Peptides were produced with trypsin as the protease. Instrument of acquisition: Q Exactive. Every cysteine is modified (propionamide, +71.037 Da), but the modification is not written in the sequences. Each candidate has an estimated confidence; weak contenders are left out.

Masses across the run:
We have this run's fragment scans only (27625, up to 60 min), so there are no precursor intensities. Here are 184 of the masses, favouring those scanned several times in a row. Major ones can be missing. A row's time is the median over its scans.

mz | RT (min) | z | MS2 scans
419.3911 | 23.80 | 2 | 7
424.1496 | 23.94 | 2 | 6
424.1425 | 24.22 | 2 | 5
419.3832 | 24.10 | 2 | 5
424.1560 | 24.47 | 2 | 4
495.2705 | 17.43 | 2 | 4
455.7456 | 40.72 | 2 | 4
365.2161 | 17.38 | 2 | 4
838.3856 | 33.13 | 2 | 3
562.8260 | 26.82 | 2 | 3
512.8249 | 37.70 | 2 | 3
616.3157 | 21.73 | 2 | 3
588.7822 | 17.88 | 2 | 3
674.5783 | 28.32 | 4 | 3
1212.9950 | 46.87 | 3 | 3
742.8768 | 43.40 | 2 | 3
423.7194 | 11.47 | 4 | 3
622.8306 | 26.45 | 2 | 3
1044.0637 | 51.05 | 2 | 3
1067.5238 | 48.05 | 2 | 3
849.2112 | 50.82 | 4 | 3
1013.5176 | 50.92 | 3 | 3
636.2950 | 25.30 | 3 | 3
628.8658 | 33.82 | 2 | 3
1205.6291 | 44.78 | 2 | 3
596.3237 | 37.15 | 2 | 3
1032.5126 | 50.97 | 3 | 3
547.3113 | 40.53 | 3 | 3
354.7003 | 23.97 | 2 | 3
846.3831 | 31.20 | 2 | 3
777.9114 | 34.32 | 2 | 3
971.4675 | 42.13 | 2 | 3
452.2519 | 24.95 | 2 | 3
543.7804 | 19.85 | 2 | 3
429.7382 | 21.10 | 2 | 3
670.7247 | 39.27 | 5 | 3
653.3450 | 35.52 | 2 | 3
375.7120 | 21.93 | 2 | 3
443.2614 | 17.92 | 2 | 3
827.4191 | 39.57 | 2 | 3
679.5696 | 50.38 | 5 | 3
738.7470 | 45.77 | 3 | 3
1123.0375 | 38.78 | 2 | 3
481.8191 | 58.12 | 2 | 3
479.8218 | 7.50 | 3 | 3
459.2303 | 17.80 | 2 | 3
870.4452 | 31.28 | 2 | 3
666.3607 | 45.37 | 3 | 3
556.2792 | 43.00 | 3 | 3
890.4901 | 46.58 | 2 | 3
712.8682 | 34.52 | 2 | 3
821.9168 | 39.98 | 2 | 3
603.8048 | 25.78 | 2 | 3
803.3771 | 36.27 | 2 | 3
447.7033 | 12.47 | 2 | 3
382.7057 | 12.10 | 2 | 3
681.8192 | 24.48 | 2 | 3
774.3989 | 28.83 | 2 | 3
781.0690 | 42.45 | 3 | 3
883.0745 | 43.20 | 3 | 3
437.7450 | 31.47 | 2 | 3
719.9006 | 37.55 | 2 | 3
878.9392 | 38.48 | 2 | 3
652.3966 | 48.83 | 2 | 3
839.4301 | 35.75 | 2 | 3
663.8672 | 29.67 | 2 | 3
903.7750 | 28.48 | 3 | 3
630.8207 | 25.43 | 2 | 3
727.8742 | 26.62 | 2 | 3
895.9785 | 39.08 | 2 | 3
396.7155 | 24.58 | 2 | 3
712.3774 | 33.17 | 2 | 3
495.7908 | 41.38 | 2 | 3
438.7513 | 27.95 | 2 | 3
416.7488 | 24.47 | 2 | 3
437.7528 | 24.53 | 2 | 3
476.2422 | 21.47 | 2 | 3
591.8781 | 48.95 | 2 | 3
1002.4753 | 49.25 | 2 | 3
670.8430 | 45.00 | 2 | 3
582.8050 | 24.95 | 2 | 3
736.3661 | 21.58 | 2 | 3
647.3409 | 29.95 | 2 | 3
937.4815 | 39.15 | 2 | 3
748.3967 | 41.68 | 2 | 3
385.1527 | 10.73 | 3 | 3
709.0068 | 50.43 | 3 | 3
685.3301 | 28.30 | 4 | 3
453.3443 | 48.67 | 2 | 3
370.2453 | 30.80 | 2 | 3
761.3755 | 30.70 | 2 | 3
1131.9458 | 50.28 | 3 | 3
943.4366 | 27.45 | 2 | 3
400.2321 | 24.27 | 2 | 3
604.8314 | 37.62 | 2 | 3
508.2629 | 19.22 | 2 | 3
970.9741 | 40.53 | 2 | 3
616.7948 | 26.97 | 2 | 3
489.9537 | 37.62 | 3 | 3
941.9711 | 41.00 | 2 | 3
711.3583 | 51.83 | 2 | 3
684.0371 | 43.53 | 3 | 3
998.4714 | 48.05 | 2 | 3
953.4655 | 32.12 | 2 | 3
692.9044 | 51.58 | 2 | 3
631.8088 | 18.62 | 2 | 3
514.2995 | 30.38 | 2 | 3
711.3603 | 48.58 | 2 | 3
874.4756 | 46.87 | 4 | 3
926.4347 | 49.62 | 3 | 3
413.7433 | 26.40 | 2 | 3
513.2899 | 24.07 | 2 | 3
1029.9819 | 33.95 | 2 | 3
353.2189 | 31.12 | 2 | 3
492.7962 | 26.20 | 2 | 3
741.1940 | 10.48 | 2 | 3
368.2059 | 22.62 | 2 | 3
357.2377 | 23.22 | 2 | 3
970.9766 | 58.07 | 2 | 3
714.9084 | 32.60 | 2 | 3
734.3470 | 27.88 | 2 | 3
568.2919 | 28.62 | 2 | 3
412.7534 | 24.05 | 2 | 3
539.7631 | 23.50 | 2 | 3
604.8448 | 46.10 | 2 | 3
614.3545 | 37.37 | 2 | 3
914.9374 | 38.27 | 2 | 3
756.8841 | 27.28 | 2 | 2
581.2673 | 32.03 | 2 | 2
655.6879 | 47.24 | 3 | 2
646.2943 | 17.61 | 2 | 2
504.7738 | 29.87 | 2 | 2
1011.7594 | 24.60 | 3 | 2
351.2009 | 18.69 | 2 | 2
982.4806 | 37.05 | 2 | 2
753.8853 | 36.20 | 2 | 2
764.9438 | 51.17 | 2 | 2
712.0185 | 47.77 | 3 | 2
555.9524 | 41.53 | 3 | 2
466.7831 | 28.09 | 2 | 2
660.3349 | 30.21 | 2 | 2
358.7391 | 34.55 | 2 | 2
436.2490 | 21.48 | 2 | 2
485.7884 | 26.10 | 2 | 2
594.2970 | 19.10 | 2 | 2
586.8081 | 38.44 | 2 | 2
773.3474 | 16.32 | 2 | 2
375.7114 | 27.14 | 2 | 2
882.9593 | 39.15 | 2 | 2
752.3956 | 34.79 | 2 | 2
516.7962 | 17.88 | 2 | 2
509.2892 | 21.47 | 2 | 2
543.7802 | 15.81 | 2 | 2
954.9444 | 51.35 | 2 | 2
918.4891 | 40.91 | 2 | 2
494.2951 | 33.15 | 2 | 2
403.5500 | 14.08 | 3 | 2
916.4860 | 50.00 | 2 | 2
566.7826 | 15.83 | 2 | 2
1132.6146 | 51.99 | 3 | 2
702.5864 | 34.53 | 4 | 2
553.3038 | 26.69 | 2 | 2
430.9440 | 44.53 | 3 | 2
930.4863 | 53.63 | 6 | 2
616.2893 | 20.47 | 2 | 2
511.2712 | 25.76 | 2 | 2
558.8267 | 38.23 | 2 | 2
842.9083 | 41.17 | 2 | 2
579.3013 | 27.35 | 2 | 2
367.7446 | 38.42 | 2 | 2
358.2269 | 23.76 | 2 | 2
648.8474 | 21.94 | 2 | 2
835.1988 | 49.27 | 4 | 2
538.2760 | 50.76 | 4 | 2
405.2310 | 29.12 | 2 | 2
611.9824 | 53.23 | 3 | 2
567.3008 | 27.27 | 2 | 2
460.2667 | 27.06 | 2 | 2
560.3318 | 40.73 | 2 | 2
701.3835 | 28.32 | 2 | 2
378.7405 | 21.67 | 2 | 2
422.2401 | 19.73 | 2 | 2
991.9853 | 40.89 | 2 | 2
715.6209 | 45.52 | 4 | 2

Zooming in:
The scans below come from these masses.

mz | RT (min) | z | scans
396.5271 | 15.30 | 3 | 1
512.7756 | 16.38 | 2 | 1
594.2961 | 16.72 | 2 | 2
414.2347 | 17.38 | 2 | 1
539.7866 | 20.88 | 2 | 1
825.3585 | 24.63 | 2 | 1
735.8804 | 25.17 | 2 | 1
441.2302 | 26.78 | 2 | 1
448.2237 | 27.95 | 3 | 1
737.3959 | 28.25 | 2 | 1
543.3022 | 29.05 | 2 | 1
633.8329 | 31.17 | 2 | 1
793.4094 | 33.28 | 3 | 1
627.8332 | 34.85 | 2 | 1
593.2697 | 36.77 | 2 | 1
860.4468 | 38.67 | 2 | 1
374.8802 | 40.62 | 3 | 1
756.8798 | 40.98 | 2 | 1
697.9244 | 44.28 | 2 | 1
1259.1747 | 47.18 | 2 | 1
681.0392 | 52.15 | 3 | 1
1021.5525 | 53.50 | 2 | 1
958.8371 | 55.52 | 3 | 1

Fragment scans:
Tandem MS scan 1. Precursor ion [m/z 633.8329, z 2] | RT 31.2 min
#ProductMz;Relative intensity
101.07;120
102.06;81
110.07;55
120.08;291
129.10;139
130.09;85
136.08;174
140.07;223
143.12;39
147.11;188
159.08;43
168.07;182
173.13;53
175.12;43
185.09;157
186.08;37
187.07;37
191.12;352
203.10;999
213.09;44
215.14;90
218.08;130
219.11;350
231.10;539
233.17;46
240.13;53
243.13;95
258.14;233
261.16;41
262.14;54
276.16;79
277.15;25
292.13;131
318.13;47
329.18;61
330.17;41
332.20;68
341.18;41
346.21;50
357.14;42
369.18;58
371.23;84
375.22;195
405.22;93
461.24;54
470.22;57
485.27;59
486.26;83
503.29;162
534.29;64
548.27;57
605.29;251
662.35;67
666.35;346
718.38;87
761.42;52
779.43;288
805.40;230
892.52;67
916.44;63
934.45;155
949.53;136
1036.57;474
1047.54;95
Fragment ions:
101.07,immonium Q
102.06,immonium E
129.10,y1-H2O
130.09,y1-NH3
136.08,immonium Y
147.11,y1
203.10,a2
213.09,b2-H2O
231.10,b2
258.14,y2-H2O
276.16,y2
277.15,internal LY
292.13,internal YQ
318.13,b3
357.14,b4-H2O
371.23,internal SGLL
375.22,y3
405.22,internal LYQ
470.22,b5-H2O
485.27,y4-H2O
486.26,y4-NH3
503.29,y4
666.35,y5
761.42,y6-H2O
779.43,y6
892.52,y7
949.53,y8
1036.57,y9
Likeliest peptide: TESGLLYQVEK (0.99)

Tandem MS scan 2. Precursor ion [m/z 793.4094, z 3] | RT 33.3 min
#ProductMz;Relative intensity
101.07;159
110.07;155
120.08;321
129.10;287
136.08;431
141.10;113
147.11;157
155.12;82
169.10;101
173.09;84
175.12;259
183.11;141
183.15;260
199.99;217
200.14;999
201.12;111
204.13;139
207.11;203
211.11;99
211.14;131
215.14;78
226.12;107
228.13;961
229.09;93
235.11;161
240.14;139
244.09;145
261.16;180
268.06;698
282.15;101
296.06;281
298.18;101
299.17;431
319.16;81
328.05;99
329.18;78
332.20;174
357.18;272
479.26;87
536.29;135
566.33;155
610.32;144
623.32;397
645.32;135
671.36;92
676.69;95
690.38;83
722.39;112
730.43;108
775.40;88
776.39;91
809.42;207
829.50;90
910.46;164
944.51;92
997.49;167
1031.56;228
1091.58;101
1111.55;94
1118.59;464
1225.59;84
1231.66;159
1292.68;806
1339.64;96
Fragment ions:
120.08,immonium F
129.10,y1-H2O
147.11,y1
200.14,a2
211.11,b2-NH3
228.13,b2
240.14,y4++
261.16,y2
282.15,b3-NH3
298.18,internal PIS
299.17,b3
329.18,internal TIN
332.20,y3
479.26,y4
536.29,y5
623.32,y6
722.39,y7
809.42,y8
910.46,y9
997.49,y10
1111.55,y11
1225.59,y12
1339.64,y13
Likeliest peptide: NIAPISGTATINNNSTSVSGFANK (0.90)

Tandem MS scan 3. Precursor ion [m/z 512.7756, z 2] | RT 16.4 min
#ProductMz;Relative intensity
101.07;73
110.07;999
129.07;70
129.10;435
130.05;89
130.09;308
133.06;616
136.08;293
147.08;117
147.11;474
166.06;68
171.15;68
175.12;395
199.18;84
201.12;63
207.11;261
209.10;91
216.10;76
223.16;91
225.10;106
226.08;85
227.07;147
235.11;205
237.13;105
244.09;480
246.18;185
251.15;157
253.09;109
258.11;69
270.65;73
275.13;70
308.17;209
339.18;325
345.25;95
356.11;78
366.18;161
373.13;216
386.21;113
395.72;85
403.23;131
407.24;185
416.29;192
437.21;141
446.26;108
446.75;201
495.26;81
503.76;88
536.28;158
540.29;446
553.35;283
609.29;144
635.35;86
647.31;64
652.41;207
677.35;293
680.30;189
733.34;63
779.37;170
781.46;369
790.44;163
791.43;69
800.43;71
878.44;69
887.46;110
Fragment ions:
101.07,immonium Q
110.07,immonium H
129.10,y1-H2O
130.09,y1-NH3
147.11,y1
209.10,internal HA
216.10,a2
226.08,b2-H2O
227.07,b2-NH3
237.13,internal VH
244.09,b2
246.18,y2
258.11,internal QE
308.17,internal VHA
345.25,y3
356.11,b3-NH3
366.18,internal EVH
373.13,b3
407.24,internal VHAV
416.29,y4
446.26,y8-H2O++
446.75,y8-NH3++
553.35,y5
652.41,y6
680.30,b6
779.37,b7
781.46,y7
878.44,b8
Likeliest peptide: DQEVHAVVK (0.99)

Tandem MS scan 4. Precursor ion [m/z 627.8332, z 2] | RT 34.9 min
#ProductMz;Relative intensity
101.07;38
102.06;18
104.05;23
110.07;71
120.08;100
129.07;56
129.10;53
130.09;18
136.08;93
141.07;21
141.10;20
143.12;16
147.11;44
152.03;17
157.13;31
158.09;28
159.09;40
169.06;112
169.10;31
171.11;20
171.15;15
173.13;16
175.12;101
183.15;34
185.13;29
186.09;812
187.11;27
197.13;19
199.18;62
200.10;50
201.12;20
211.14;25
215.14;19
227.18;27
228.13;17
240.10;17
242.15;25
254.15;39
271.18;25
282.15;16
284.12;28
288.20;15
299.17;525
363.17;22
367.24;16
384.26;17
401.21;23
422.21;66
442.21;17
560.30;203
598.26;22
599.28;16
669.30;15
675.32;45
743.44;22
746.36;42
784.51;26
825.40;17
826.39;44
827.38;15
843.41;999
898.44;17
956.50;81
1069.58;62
Fragment ions:
101.07,immonium Q
141.10,internal PA-CO
158.09,a2
159.09,immonium W
169.06,b2-NH3
169.10,internal PA
175.12,y1
183.15,internal IP-CO
186.09,b2
199.18,internal LI-CO
200.10,internal QA
211.14,internal IP
227.18,internal LI
242.15,internal QL
271.18,a3
282.15,b3-NH3
284.12,internal PAD
299.17,b3
422.21,y7++
560.30,y4
598.26,internal PADWQ
669.30,internal PADWQA
675.32,y5
746.36,y6
825.40,y7-H2O
826.39,y7-NH3
843.41,y7
956.50,y8
1069.58,y9
Likeliest peptide: GQLIPADWQAR (0.99)

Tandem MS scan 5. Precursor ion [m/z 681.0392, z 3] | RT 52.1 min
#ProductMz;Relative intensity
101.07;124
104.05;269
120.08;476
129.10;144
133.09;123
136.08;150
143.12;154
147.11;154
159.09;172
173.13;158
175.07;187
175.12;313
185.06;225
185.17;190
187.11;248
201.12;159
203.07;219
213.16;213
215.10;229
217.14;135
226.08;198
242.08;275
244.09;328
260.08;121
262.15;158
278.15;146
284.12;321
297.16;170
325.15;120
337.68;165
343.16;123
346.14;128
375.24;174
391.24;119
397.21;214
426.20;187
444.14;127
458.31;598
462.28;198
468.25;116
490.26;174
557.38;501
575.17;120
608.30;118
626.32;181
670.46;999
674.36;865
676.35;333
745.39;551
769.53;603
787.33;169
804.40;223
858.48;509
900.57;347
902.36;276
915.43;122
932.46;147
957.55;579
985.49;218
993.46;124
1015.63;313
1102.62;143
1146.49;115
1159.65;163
Fragment ions:
104.05,immonium M
129.10,y1-H2O
147.11,y1
226.08,b2-H2O
244.09,b2
278.15,y2
284.12,internal APD
325.15,b3-H2O
337.68,y6++
343.16,b3
391.24,y3
397.21,internal LAPD
426.20,b4-H2O
462.28,y4
626.32,b6-H2O
674.36,y6
745.39,y7
858.48,y8
957.55,y9
985.49,b10
Likeliest peptide: ENVTSIIGNGVVLAPDALMK (0.99)

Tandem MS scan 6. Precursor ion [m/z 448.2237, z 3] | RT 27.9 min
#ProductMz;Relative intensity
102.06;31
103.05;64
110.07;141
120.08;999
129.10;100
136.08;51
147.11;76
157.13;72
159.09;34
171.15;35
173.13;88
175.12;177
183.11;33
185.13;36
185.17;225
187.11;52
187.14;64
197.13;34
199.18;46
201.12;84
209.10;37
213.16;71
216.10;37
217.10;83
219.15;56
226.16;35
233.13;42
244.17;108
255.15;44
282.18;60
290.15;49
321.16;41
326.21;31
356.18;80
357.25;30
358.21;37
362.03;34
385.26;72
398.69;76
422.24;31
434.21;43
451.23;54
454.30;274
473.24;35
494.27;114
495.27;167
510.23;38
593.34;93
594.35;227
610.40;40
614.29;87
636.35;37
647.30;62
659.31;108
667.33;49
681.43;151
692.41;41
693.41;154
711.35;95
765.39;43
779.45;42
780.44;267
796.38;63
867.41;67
Fragment ions:
110.07,immonium H
120.08,immonium F
129.10,y1-H2O
147.11,y1
159.09,immonium W
226.16,y2-H2O
244.17,y2
321.16,y5-H2O++
358.21,y3
398.69,y6++
434.21,y7++
473.24,y4
659.31,y5
667.33,b6-NH3
796.38,y6
867.41,y7
Likeliest peptide: FNTLAHWDNPK (0.99)

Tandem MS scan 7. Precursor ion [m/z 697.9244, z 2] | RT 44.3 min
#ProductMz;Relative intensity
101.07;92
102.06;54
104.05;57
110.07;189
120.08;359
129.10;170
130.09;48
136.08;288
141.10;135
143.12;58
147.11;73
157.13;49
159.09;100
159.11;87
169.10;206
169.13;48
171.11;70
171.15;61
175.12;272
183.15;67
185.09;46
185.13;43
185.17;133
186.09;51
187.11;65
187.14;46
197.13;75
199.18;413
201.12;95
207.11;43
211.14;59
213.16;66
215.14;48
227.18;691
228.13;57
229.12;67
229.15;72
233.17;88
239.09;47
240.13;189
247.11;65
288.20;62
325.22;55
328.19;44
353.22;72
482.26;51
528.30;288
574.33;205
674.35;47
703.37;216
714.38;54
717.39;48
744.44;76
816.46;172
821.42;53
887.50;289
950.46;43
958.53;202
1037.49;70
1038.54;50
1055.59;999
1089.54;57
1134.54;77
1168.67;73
Fragment ions:
101.07,immonium Q
102.06,immonium E
141.10,internal PA-CO
157.13,internal AL-CO
169.10,internal PA
175.12,y1
183.15,internal IP-CO
185.13,internal AL
186.09,internal GQ
187.14,internal IT-CO
197.13,internal IT-H2O
199.18,a2
211.14,internal IP
215.14,internal IT
227.18,b2
240.13,internal PAA
353.22,internal IPAA
528.30,y10++
574.33,y5
703.37,y6
816.46,y7
887.50,y8
958.53,y9
1055.59,y10
1168.67,y11
Likeliest peptide: ILIPAALEGQITR (0.99)

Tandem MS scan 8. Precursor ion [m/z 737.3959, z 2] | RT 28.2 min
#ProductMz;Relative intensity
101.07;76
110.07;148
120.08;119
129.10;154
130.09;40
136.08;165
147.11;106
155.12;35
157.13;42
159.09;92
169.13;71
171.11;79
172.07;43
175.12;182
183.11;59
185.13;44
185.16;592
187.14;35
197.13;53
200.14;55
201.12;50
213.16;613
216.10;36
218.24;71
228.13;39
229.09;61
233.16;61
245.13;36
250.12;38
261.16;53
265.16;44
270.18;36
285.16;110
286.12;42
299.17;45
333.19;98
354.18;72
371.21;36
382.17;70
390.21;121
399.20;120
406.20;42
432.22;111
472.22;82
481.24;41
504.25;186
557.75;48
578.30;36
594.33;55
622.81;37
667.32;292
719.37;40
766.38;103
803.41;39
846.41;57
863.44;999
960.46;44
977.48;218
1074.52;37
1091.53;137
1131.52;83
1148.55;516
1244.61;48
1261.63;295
Fragment ions:
136.08,immonium Y
169.13,internal PV-CO
171.11,internal IG
172.07,internal GN
175.12,y1
185.16,a2
197.13,internal PV
213.16,b2
216.10,internal GSA
229.09,internal NN
270.18,internal VIG
285.16,internal IGN
286.12,internal GNN
333.19,y3
390.21,y4
399.20,internal IGNN
432.22,y8++
504.25,y5
594.33,b6-NH3
622.81,y12-NH3++
667.32,y6
766.38,y7
846.41,y8-NH3
863.44,y8
960.46,y9-NH3
977.48,y9
1091.53,y10
1131.52,y11-NH3
1148.55,y11
1244.61,y12-NH3
1261.63,y12
Likeliest peptide: IVIGNNPVYNGSAR (0.99)

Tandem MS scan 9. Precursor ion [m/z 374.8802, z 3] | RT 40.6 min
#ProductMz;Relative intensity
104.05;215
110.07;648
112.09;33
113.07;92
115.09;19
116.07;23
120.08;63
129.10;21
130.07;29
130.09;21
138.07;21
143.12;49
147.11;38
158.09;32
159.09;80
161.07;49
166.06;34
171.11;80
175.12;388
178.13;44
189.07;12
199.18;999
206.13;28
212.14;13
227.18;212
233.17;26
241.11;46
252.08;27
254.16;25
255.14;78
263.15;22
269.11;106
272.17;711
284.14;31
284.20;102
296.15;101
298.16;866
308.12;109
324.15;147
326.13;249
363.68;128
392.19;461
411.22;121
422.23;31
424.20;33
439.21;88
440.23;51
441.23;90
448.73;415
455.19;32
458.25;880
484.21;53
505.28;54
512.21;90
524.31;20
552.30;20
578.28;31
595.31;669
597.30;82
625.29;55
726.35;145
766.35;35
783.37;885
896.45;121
Fragment ions:
104.05,immonium M
110.07,immonium H
112.09,immonium R-NH3
143.12,internal LG-CO
158.09,y1-NH3
159.09,immonium W
161.07,internal GM-CO
171.11,internal LG
175.12,y1
189.07,internal GM
199.18,a2
227.18,b2
241.11,internal MH-CO
254.16,y2-H2O
255.14,y2-NH3
269.11,internal MH
272.17,y2
284.14,internal WP
284.20,internal LLG
296.15,internal HW-CO
298.16,y4++
324.15,internal HW
326.13,internal GMH
363.68,y5++
392.19,y6++
439.21,internal LGMH
441.23,y3-NH3
448.73,y7++
455.19,internal MHW
458.25,y3
505.28,y8++
512.21,internal GMHW
578.28,y4-NH3
595.31,y4
726.35,y5
766.35,y6-NH3
783.37,y6
896.45,y7
Likeliest peptide: LLLGMHWPR (0.99)

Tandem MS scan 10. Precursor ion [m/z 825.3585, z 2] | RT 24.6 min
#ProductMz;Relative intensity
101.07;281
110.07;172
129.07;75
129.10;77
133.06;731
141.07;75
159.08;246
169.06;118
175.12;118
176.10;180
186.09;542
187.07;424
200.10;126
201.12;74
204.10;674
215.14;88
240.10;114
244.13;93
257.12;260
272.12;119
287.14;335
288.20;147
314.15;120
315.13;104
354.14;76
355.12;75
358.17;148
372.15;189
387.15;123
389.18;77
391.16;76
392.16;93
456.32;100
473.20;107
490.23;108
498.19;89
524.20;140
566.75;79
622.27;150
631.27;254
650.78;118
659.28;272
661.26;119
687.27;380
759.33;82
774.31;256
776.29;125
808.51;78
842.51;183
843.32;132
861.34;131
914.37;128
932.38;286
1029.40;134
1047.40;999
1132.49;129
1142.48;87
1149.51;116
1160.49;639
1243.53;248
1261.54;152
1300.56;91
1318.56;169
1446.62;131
Fragment ions:
101.07,immonium Q
110.07,immonium H
133.06,y1
141.07,internal SA-H2O
159.08,internal SA
186.09,y2-H2O
187.07,y2-NH3
200.10,internal QA
204.10,y2
215.14,internal LT
244.13,a3
257.12,internal GQA
272.12,b3
287.14,internal TGQ
314.15,y3-H2O
315.13,y3-NH3
358.17,internal TGQA
372.15,y4-NH3
387.15,b4
389.18,y4
473.20,y5-NH3
490.23,y5
524.20,b10++
622.27,b12-H2O++
631.27,b12++
650.78,b13-H2O++
659.28,a6
687.27,b6
759.33,b15++
774.31,b7
843.32,b8-H2O
861.34,b8
914.37,b9-H2O
932.38,b9
1029.40,b10-H2O
1047.40,b10
1132.49,a11
1142.48,b11-H2O
1160.49,b11
1243.53,b12-H2O
1261.54,b12
1300.56,b13-H2O
1318.56,b13
1446.62,b14
Likeliest peptide: DGVDYHSSADLTGQAN (0.99)

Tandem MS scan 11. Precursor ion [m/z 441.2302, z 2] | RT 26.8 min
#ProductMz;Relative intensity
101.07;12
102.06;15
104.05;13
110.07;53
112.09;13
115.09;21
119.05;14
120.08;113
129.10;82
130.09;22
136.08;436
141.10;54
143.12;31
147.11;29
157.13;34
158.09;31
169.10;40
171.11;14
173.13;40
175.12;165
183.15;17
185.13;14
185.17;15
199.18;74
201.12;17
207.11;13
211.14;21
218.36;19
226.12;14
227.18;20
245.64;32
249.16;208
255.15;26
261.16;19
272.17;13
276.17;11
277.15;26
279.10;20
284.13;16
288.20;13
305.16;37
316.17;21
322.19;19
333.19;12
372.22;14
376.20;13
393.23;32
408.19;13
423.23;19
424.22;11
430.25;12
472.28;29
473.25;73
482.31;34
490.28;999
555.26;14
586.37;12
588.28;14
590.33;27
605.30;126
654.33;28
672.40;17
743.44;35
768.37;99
Fragment ions:
112.09,immonium R-NH3
120.08,immonium F
136.08,immonium Y
141.10,internal PA-CO
158.09,y1-NH3
169.10,internal PA
175.12,y1
245.64,y4++
249.16,a2
277.15,b2
279.10,internal YD
284.13,internal DPA
305.16,y2-NH3
316.17,internal PAF
322.19,y2
376.20,y3-NH3
393.23,y3
473.25,y4-NH3
490.28,y4
588.28,y5-NH3
605.30,y5
768.37,y6
Likeliest peptide: IYDPAFR (0.99)

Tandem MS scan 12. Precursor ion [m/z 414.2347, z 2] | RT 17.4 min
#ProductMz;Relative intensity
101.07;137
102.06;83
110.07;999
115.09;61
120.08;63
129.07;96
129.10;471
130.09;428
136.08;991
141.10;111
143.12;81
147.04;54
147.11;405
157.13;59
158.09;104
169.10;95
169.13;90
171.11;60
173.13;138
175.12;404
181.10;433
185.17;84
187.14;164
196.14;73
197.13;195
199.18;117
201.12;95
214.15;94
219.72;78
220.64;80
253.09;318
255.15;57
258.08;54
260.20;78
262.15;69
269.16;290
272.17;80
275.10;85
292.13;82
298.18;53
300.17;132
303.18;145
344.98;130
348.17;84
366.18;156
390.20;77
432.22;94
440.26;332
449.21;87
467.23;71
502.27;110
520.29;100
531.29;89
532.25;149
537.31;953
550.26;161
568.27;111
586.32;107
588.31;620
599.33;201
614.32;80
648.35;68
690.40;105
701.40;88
Fragment ions:
110.07,immonium H
129.10,y1-H2O
130.09,y1-NH3
147.11,y1
253.09,b2
260.20,y2
348.17,b3-H2O
366.18,b3
449.21,b4-H2O
467.23,b4
550.26,b5-H2O
568.27,b5
690.40,y6
Likeliest peptide: HDITTLK (0.99)

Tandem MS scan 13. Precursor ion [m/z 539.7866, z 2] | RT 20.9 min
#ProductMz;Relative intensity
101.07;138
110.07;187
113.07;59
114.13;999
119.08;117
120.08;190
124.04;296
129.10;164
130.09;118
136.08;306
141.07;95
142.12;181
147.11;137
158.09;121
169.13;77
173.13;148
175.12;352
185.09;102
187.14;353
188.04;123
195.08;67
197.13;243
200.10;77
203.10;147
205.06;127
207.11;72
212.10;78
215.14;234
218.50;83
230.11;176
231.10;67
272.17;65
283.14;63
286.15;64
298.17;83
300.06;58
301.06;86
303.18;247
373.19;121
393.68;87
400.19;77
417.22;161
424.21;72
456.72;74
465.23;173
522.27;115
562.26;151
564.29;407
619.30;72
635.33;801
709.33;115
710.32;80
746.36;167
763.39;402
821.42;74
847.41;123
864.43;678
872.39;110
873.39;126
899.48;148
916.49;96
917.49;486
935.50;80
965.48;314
Fragment ions:
101.07,immonium Q
120.08,immonium F
158.09,y1-NH3
175.12,y1
185.09,internal TT-H2O
187.14,a2
197.13,b2-H2O
200.10,internal QA
203.10,internal TT
212.10,internal TQ-H2O
215.14,b2
230.11,internal TQ
286.15,y2-NH3
298.17,b3-H2O
303.18,y2
400.19,y3-NH3
417.22,y3
424.21,y7-NH3++
564.29,y4
635.33,y5
746.36,y6-NH3
763.39,y6
847.41,y7-NH3
864.43,y7
965.48,y8
Likeliest peptide: ITTQAFNQR (0.99)

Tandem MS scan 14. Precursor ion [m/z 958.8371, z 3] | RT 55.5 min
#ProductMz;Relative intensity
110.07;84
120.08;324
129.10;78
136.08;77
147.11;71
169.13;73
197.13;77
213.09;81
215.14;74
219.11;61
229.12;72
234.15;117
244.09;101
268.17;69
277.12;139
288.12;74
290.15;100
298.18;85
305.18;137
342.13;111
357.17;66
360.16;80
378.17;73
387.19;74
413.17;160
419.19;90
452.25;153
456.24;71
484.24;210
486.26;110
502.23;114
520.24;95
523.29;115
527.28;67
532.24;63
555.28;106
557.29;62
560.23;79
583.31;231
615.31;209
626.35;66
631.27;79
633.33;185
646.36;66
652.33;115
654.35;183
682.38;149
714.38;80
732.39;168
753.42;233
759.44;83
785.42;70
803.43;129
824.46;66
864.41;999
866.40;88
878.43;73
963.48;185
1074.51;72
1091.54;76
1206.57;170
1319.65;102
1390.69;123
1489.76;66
Fragment ions:
120.08,immonium F
129.10,y1-H2O
147.11,y1
169.13,internal PV-CO
197.13,internal PV
213.09,internal PD
215.14,internal TL
219.11,internal AF
229.12,internal EV
234.15,y2
244.09,internal DQ
268.17,internal VAP
277.12,internal FE
288.12,internal TGE
290.15,b3
298.18,internal PVT
305.18,y3
342.13,internal PDE
360.16,internal FET-H2O
378.17,internal FET
387.19,internal VTGE
413.17,internal PDEA
419.19,b4
452.25,y4
484.24,internal PVTGE
502.23,b5-H2O
520.24,b5
523.29,y5
560.23,internal PDEAF
583.31,internal PVTGEV
615.31,b6-H2O
631.27,internal PDEAFA
633.33,b6
652.33,y6
714.38,b7-H2O
732.39,b7
785.42,b8-H2O
803.43,b8
864.41,y8
963.48,y9
1074.51,y10-NH3
1091.54,y10
1206.57,y11
1319.65,y12
1390.69,y13
1489.76,y14
Likeliest peptide: AAFETLVAPVTGEVVALDQVPDEAFASK (0.99)

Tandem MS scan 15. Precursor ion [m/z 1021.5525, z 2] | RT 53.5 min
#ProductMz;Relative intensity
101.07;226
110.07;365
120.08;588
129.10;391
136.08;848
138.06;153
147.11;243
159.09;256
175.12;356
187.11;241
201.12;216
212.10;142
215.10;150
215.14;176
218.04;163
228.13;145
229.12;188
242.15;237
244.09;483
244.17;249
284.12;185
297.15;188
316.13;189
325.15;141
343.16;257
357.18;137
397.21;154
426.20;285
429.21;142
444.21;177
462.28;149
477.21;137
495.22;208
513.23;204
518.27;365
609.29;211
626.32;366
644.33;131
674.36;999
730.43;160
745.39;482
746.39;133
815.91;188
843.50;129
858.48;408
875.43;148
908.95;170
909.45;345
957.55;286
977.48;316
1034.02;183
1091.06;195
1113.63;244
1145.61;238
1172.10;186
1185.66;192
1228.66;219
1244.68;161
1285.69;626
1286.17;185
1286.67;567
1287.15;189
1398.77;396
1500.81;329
Against scan 5, this peptide measures about 0.99 Da heavier. Recurring here: scan 5's b2, b3, y1, y4, y6, y7, y8 and y9.
Fragment ions:
129.10,y1-H2O
147.11,y1
244.09,b2
284.12,internal APD
325.15,b3-H2O
343.16,b3
397.21,internal LAPD
426.20,b4-H2O
444.21,b4
462.28,y4
513.23,b5-H2O
626.32,b6-H2O
644.33,b6
674.36,y6
745.39,y7
858.48,y8
957.55,y9
1113.63,y11
1228.66,y12
1285.69,y13
1398.77,y14
Likeliest peptide: ENVTSIIGN[Deamidated]GVVLAPDALMK (0.99)

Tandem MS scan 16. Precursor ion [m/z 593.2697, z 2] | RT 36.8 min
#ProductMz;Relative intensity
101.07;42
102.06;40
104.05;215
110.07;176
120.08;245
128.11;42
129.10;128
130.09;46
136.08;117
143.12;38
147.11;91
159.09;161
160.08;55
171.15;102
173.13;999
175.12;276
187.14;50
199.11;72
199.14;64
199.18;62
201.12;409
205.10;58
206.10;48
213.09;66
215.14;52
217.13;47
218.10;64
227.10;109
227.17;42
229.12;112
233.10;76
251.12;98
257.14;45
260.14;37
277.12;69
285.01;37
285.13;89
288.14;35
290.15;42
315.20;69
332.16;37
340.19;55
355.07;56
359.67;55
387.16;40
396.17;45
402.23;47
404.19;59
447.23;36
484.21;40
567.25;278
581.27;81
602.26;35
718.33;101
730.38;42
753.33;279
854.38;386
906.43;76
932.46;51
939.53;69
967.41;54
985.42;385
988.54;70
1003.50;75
Fragment ions:
104.05,immonium M
136.08,immonium Y
159.09,immonium W
173.13,a2
175.12,y1
201.12,b2
205.10,internal MT-CO
233.10,internal MT
260.14,internal TW-CO
288.14,internal TW
290.15,y2
332.16,b3
387.16,y3-NH3
404.19,y3
484.21,y7-H2O++
567.25,y4
753.33,y5
854.38,y6
967.41,y7-H2O
985.42,y7
Likeliest peptide: SIMTWYNDR (0.90)

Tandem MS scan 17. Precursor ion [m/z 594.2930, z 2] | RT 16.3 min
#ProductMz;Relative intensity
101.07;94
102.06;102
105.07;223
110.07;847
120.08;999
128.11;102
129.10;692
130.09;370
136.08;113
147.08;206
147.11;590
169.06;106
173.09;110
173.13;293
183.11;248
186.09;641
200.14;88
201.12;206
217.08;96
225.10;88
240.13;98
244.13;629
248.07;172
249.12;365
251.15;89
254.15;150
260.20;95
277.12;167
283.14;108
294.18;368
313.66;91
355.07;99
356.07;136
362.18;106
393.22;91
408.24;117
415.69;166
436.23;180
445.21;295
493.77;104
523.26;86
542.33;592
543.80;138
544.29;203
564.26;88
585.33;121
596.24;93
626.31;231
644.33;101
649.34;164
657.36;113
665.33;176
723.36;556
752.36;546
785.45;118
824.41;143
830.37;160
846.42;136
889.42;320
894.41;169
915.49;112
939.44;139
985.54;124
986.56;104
Fragment ions:
101.07,immonium Q
102.06,immonium E
110.07,immonium H
120.08,immonium F
129.10,y1-H2O
130.09,y1-NH3
147.11,y1
169.06,b2-NH3
186.09,b2
294.18,y2
445.21,y8++
523.26,b5
665.33,y6
752.36,y7
889.42,y8
894.41,b9
Likeliest peptide: ANIHSGQGEFK (0.99)

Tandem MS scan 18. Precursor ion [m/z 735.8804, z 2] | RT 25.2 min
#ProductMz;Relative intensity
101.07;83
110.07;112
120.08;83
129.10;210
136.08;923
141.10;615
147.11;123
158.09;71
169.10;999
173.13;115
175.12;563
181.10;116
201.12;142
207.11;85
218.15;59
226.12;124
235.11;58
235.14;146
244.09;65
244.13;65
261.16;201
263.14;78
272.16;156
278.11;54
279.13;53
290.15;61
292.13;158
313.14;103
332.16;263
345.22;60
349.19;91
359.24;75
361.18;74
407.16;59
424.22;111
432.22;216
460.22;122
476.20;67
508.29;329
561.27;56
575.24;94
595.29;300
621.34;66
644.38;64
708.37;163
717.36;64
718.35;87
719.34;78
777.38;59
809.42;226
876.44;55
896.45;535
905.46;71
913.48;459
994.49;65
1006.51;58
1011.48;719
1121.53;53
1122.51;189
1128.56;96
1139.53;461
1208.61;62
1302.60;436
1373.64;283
Fragment ions:
101.07,immonium Q
158.09,y1-NH3
173.13,a2
175.12,y1
201.12,b2
272.16,b3
644.38,y5
896.45,y8-NH3
913.48,y8
1128.56,y10
Likeliest peptide: SLAASQPGDIQVER (0.90)

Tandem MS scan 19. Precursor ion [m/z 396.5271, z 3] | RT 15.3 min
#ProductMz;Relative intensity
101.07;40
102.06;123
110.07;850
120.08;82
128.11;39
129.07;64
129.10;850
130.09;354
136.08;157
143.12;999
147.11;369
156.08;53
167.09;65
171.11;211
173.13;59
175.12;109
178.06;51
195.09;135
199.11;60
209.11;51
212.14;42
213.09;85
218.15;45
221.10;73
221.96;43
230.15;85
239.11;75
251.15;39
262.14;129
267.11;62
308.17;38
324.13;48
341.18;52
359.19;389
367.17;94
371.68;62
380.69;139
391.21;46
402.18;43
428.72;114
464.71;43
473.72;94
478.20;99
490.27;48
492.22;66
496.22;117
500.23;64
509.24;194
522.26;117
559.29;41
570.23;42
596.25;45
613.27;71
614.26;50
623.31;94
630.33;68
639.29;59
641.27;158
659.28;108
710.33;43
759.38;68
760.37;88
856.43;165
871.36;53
Fragment ions:
101.07,internal AG-CO
102.06,immonium E
110.07,immonium H
129.07,internal AG
129.10,y1-H2O
130.09,y1-NH3
136.08,immonium Y
143.12,a2
147.11,y1
171.11,b2
213.09,internal PD
221.10,internal HT-H2O
239.11,internal HT
262.14,y2
267.11,internal EH
324.13,internal GEH
341.18,y3-H2O
359.19,y3
371.68,y6-H2O++
380.69,y6++
402.18,internal HTY
464.71,y8-H2O++
473.72,y8++
500.23,y9-H2O++
509.24,y9++
522.26,y4
623.31,y5
760.37,y6
Likeliest peptide: AVAGEHTYPDK (0.99)

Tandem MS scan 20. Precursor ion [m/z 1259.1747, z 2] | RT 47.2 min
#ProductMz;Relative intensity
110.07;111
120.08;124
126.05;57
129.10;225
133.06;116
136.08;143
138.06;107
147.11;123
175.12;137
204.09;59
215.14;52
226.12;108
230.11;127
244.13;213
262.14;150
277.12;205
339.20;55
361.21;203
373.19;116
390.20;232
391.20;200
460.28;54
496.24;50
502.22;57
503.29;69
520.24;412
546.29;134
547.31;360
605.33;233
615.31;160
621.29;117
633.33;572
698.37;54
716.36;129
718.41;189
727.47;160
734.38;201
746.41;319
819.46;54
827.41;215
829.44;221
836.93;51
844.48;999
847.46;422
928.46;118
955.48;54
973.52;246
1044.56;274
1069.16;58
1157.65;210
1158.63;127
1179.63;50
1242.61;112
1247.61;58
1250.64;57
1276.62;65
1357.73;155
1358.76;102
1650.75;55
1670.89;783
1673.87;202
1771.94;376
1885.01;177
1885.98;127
Fragment ions:
120.08,immonium F
129.10,y1-H2O
147.11,y1
215.14,internal IT
226.12,b2-H2O
244.13,b2
262.14,y2
277.12,internal FE
361.21,y3
373.19,b3-H2O
390.20,internal FEI
391.20,b3
460.28,y4
502.22,b4-H2O
503.29,internal FEII
520.24,b4
547.31,y5
605.33,a5
615.31,b5-H2O
633.33,b5
718.41,a6
746.41,b6
819.46,a7
829.44,b7-H2O
844.48,y8
847.46,b7
973.52,y9
1044.56,y10
1157.65,y11
1247.61,b11
1250.64,parent-NH3++
1670.89,y16
1673.87,b15
1771.94,y17
1885.01,y18
Likeliest peptide: DKFEIITPSESILAEPTVSVVDK (0.99)

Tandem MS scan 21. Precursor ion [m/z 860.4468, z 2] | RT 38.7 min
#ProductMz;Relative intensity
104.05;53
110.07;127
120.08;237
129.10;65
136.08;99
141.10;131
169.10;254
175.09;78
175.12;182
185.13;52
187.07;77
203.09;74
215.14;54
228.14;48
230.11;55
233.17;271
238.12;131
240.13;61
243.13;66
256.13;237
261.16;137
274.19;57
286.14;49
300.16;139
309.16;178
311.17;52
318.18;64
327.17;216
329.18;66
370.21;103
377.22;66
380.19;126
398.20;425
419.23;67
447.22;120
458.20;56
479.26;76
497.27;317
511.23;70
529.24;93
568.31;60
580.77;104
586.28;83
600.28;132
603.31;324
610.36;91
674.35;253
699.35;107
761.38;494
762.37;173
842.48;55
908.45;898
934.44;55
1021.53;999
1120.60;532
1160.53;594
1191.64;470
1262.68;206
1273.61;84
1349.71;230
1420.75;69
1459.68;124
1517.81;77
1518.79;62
Fragment ions:
104.05,immonium M
120.08,immonium F
141.10,internal AP-CO
169.10,internal AP
175.09,a2
175.12,y1
203.09,b2
230.11,internal ASA
233.17,internal IF-CO
238.12,internal PAS-H2O
240.13,internal APA
256.13,internal PAS
261.16,internal IF
327.17,internal APAS
329.18,internal SAAV
377.22,y3
398.20,internal PASAA
419.23,internal IFSA
458.20,b5
497.27,internal PASAAV
529.24,b6
586.28,y5-NH3
600.28,b7
603.31,y5
674.35,y6
699.35,b8
761.38,y7
908.45,y8
1021.53,y9
1120.60,y10
1191.64,y11
1262.68,y12
1349.71,y13
1420.75,y14
1517.81,y15
Likeliest peptide: MAPASAAVIFSAPETTR (0.90)

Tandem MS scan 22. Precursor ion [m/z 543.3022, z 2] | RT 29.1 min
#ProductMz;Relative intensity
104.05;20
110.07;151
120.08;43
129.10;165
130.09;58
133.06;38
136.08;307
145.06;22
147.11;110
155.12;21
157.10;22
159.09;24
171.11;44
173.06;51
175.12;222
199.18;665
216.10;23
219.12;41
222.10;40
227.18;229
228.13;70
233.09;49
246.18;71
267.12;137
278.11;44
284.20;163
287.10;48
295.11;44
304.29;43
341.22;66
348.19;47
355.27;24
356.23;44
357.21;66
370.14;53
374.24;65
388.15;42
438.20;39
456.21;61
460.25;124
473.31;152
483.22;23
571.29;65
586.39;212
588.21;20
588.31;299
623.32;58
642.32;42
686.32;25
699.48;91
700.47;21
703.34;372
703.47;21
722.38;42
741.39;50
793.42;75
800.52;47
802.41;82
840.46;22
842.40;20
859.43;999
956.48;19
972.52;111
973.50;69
Fragment ions:
129.10,internal GV-CO
157.10,internal GV
171.11,internal LG
175.12,y1
199.18,a2
227.18,b2
284.20,b3
460.25,y4
571.29,y5-NH3
588.31,y5
686.32,y6-NH3
703.34,y6
802.41,y7
842.40,y8-NH3
859.43,y8
972.52,y9
Likeliest peptide: LLGVDQGIDR (0.99)
Probable co-eluting peptide: MYAVFQSGGK/2 at m/z 544.27, with y1 147.11, b2 295.11, y4 348.19, y6 623.32, y8 793.42, y9 956.48

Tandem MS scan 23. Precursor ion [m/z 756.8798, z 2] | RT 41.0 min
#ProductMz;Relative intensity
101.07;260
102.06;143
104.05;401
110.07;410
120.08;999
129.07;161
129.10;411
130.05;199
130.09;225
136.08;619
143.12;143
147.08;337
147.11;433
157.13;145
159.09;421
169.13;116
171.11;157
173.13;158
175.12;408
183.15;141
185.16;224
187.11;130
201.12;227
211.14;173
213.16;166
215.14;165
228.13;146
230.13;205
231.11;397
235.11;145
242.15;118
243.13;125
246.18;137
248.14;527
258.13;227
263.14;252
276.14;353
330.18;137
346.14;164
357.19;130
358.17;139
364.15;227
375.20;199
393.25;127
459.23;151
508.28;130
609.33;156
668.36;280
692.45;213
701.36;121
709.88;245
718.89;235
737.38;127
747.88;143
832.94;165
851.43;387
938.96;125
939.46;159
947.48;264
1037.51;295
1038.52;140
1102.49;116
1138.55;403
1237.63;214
Fragment ions:
101.07,a1
120.08,immonium F
129.10,y1-H2O
130.09,y1-NH3
147.11,y1
159.09,immonium W
173.13,internal VT-CO
201.12,internal VT
246.18,y2
248.14,a2
258.13,b2-H2O
276.14,b2
346.14,internal TDF-H2O
357.19,b3-H2O
358.17,b3-NH3
364.15,internal TDF
375.20,b3
393.25,y3
459.23,b4-NH3
508.28,y4
609.33,y5
737.38,y6
747.88,parent-H2O++
851.43,y7
1037.51,y8
1102.49,b9-H2O
1138.55,y9
1237.63,y10
Likeliest peptide: QFVTWNQTDFVK (0.99)

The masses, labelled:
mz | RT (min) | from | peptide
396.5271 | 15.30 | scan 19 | AVAGEHTYPDK
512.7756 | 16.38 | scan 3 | DQEVHAVVK
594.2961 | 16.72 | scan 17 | ANIHSGQGEFK
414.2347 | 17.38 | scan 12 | HDITTLK
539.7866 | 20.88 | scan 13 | ITTQAFNQR
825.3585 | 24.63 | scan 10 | DGVDYHSSADLTGQAN
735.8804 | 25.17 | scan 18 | SLAASQPGDIQVER
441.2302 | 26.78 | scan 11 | IYDPAFR
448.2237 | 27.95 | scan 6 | FNTLAHWDNPK
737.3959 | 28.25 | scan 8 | IVIGNNPVYNGSAR
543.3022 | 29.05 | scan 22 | LLGVDQGIDR
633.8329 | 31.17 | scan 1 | TESGLLYQVEK
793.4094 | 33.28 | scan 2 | NIAPISGTATINNNSTSVSGFANK
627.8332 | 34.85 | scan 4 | GQLIPADWQAR
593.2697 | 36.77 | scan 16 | SIMTWYNDR
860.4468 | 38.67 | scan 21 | MAPASAAVIFSAPETTR
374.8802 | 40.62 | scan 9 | LLLGMHWPR
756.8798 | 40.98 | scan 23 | QFVTWNQTDFVK
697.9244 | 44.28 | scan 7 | ILIPAALEGQITR
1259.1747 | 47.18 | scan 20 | DKFEIITPSESILAEPTVSVVDK
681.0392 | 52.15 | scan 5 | ENVTSIIGNGVVLAPDALMK
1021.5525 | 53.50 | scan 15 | ENVTSIIGN[Deamidated]GVVLAPDALMK
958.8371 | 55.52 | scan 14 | AAFETLVAPVTGEVVALDQVPDEAFASK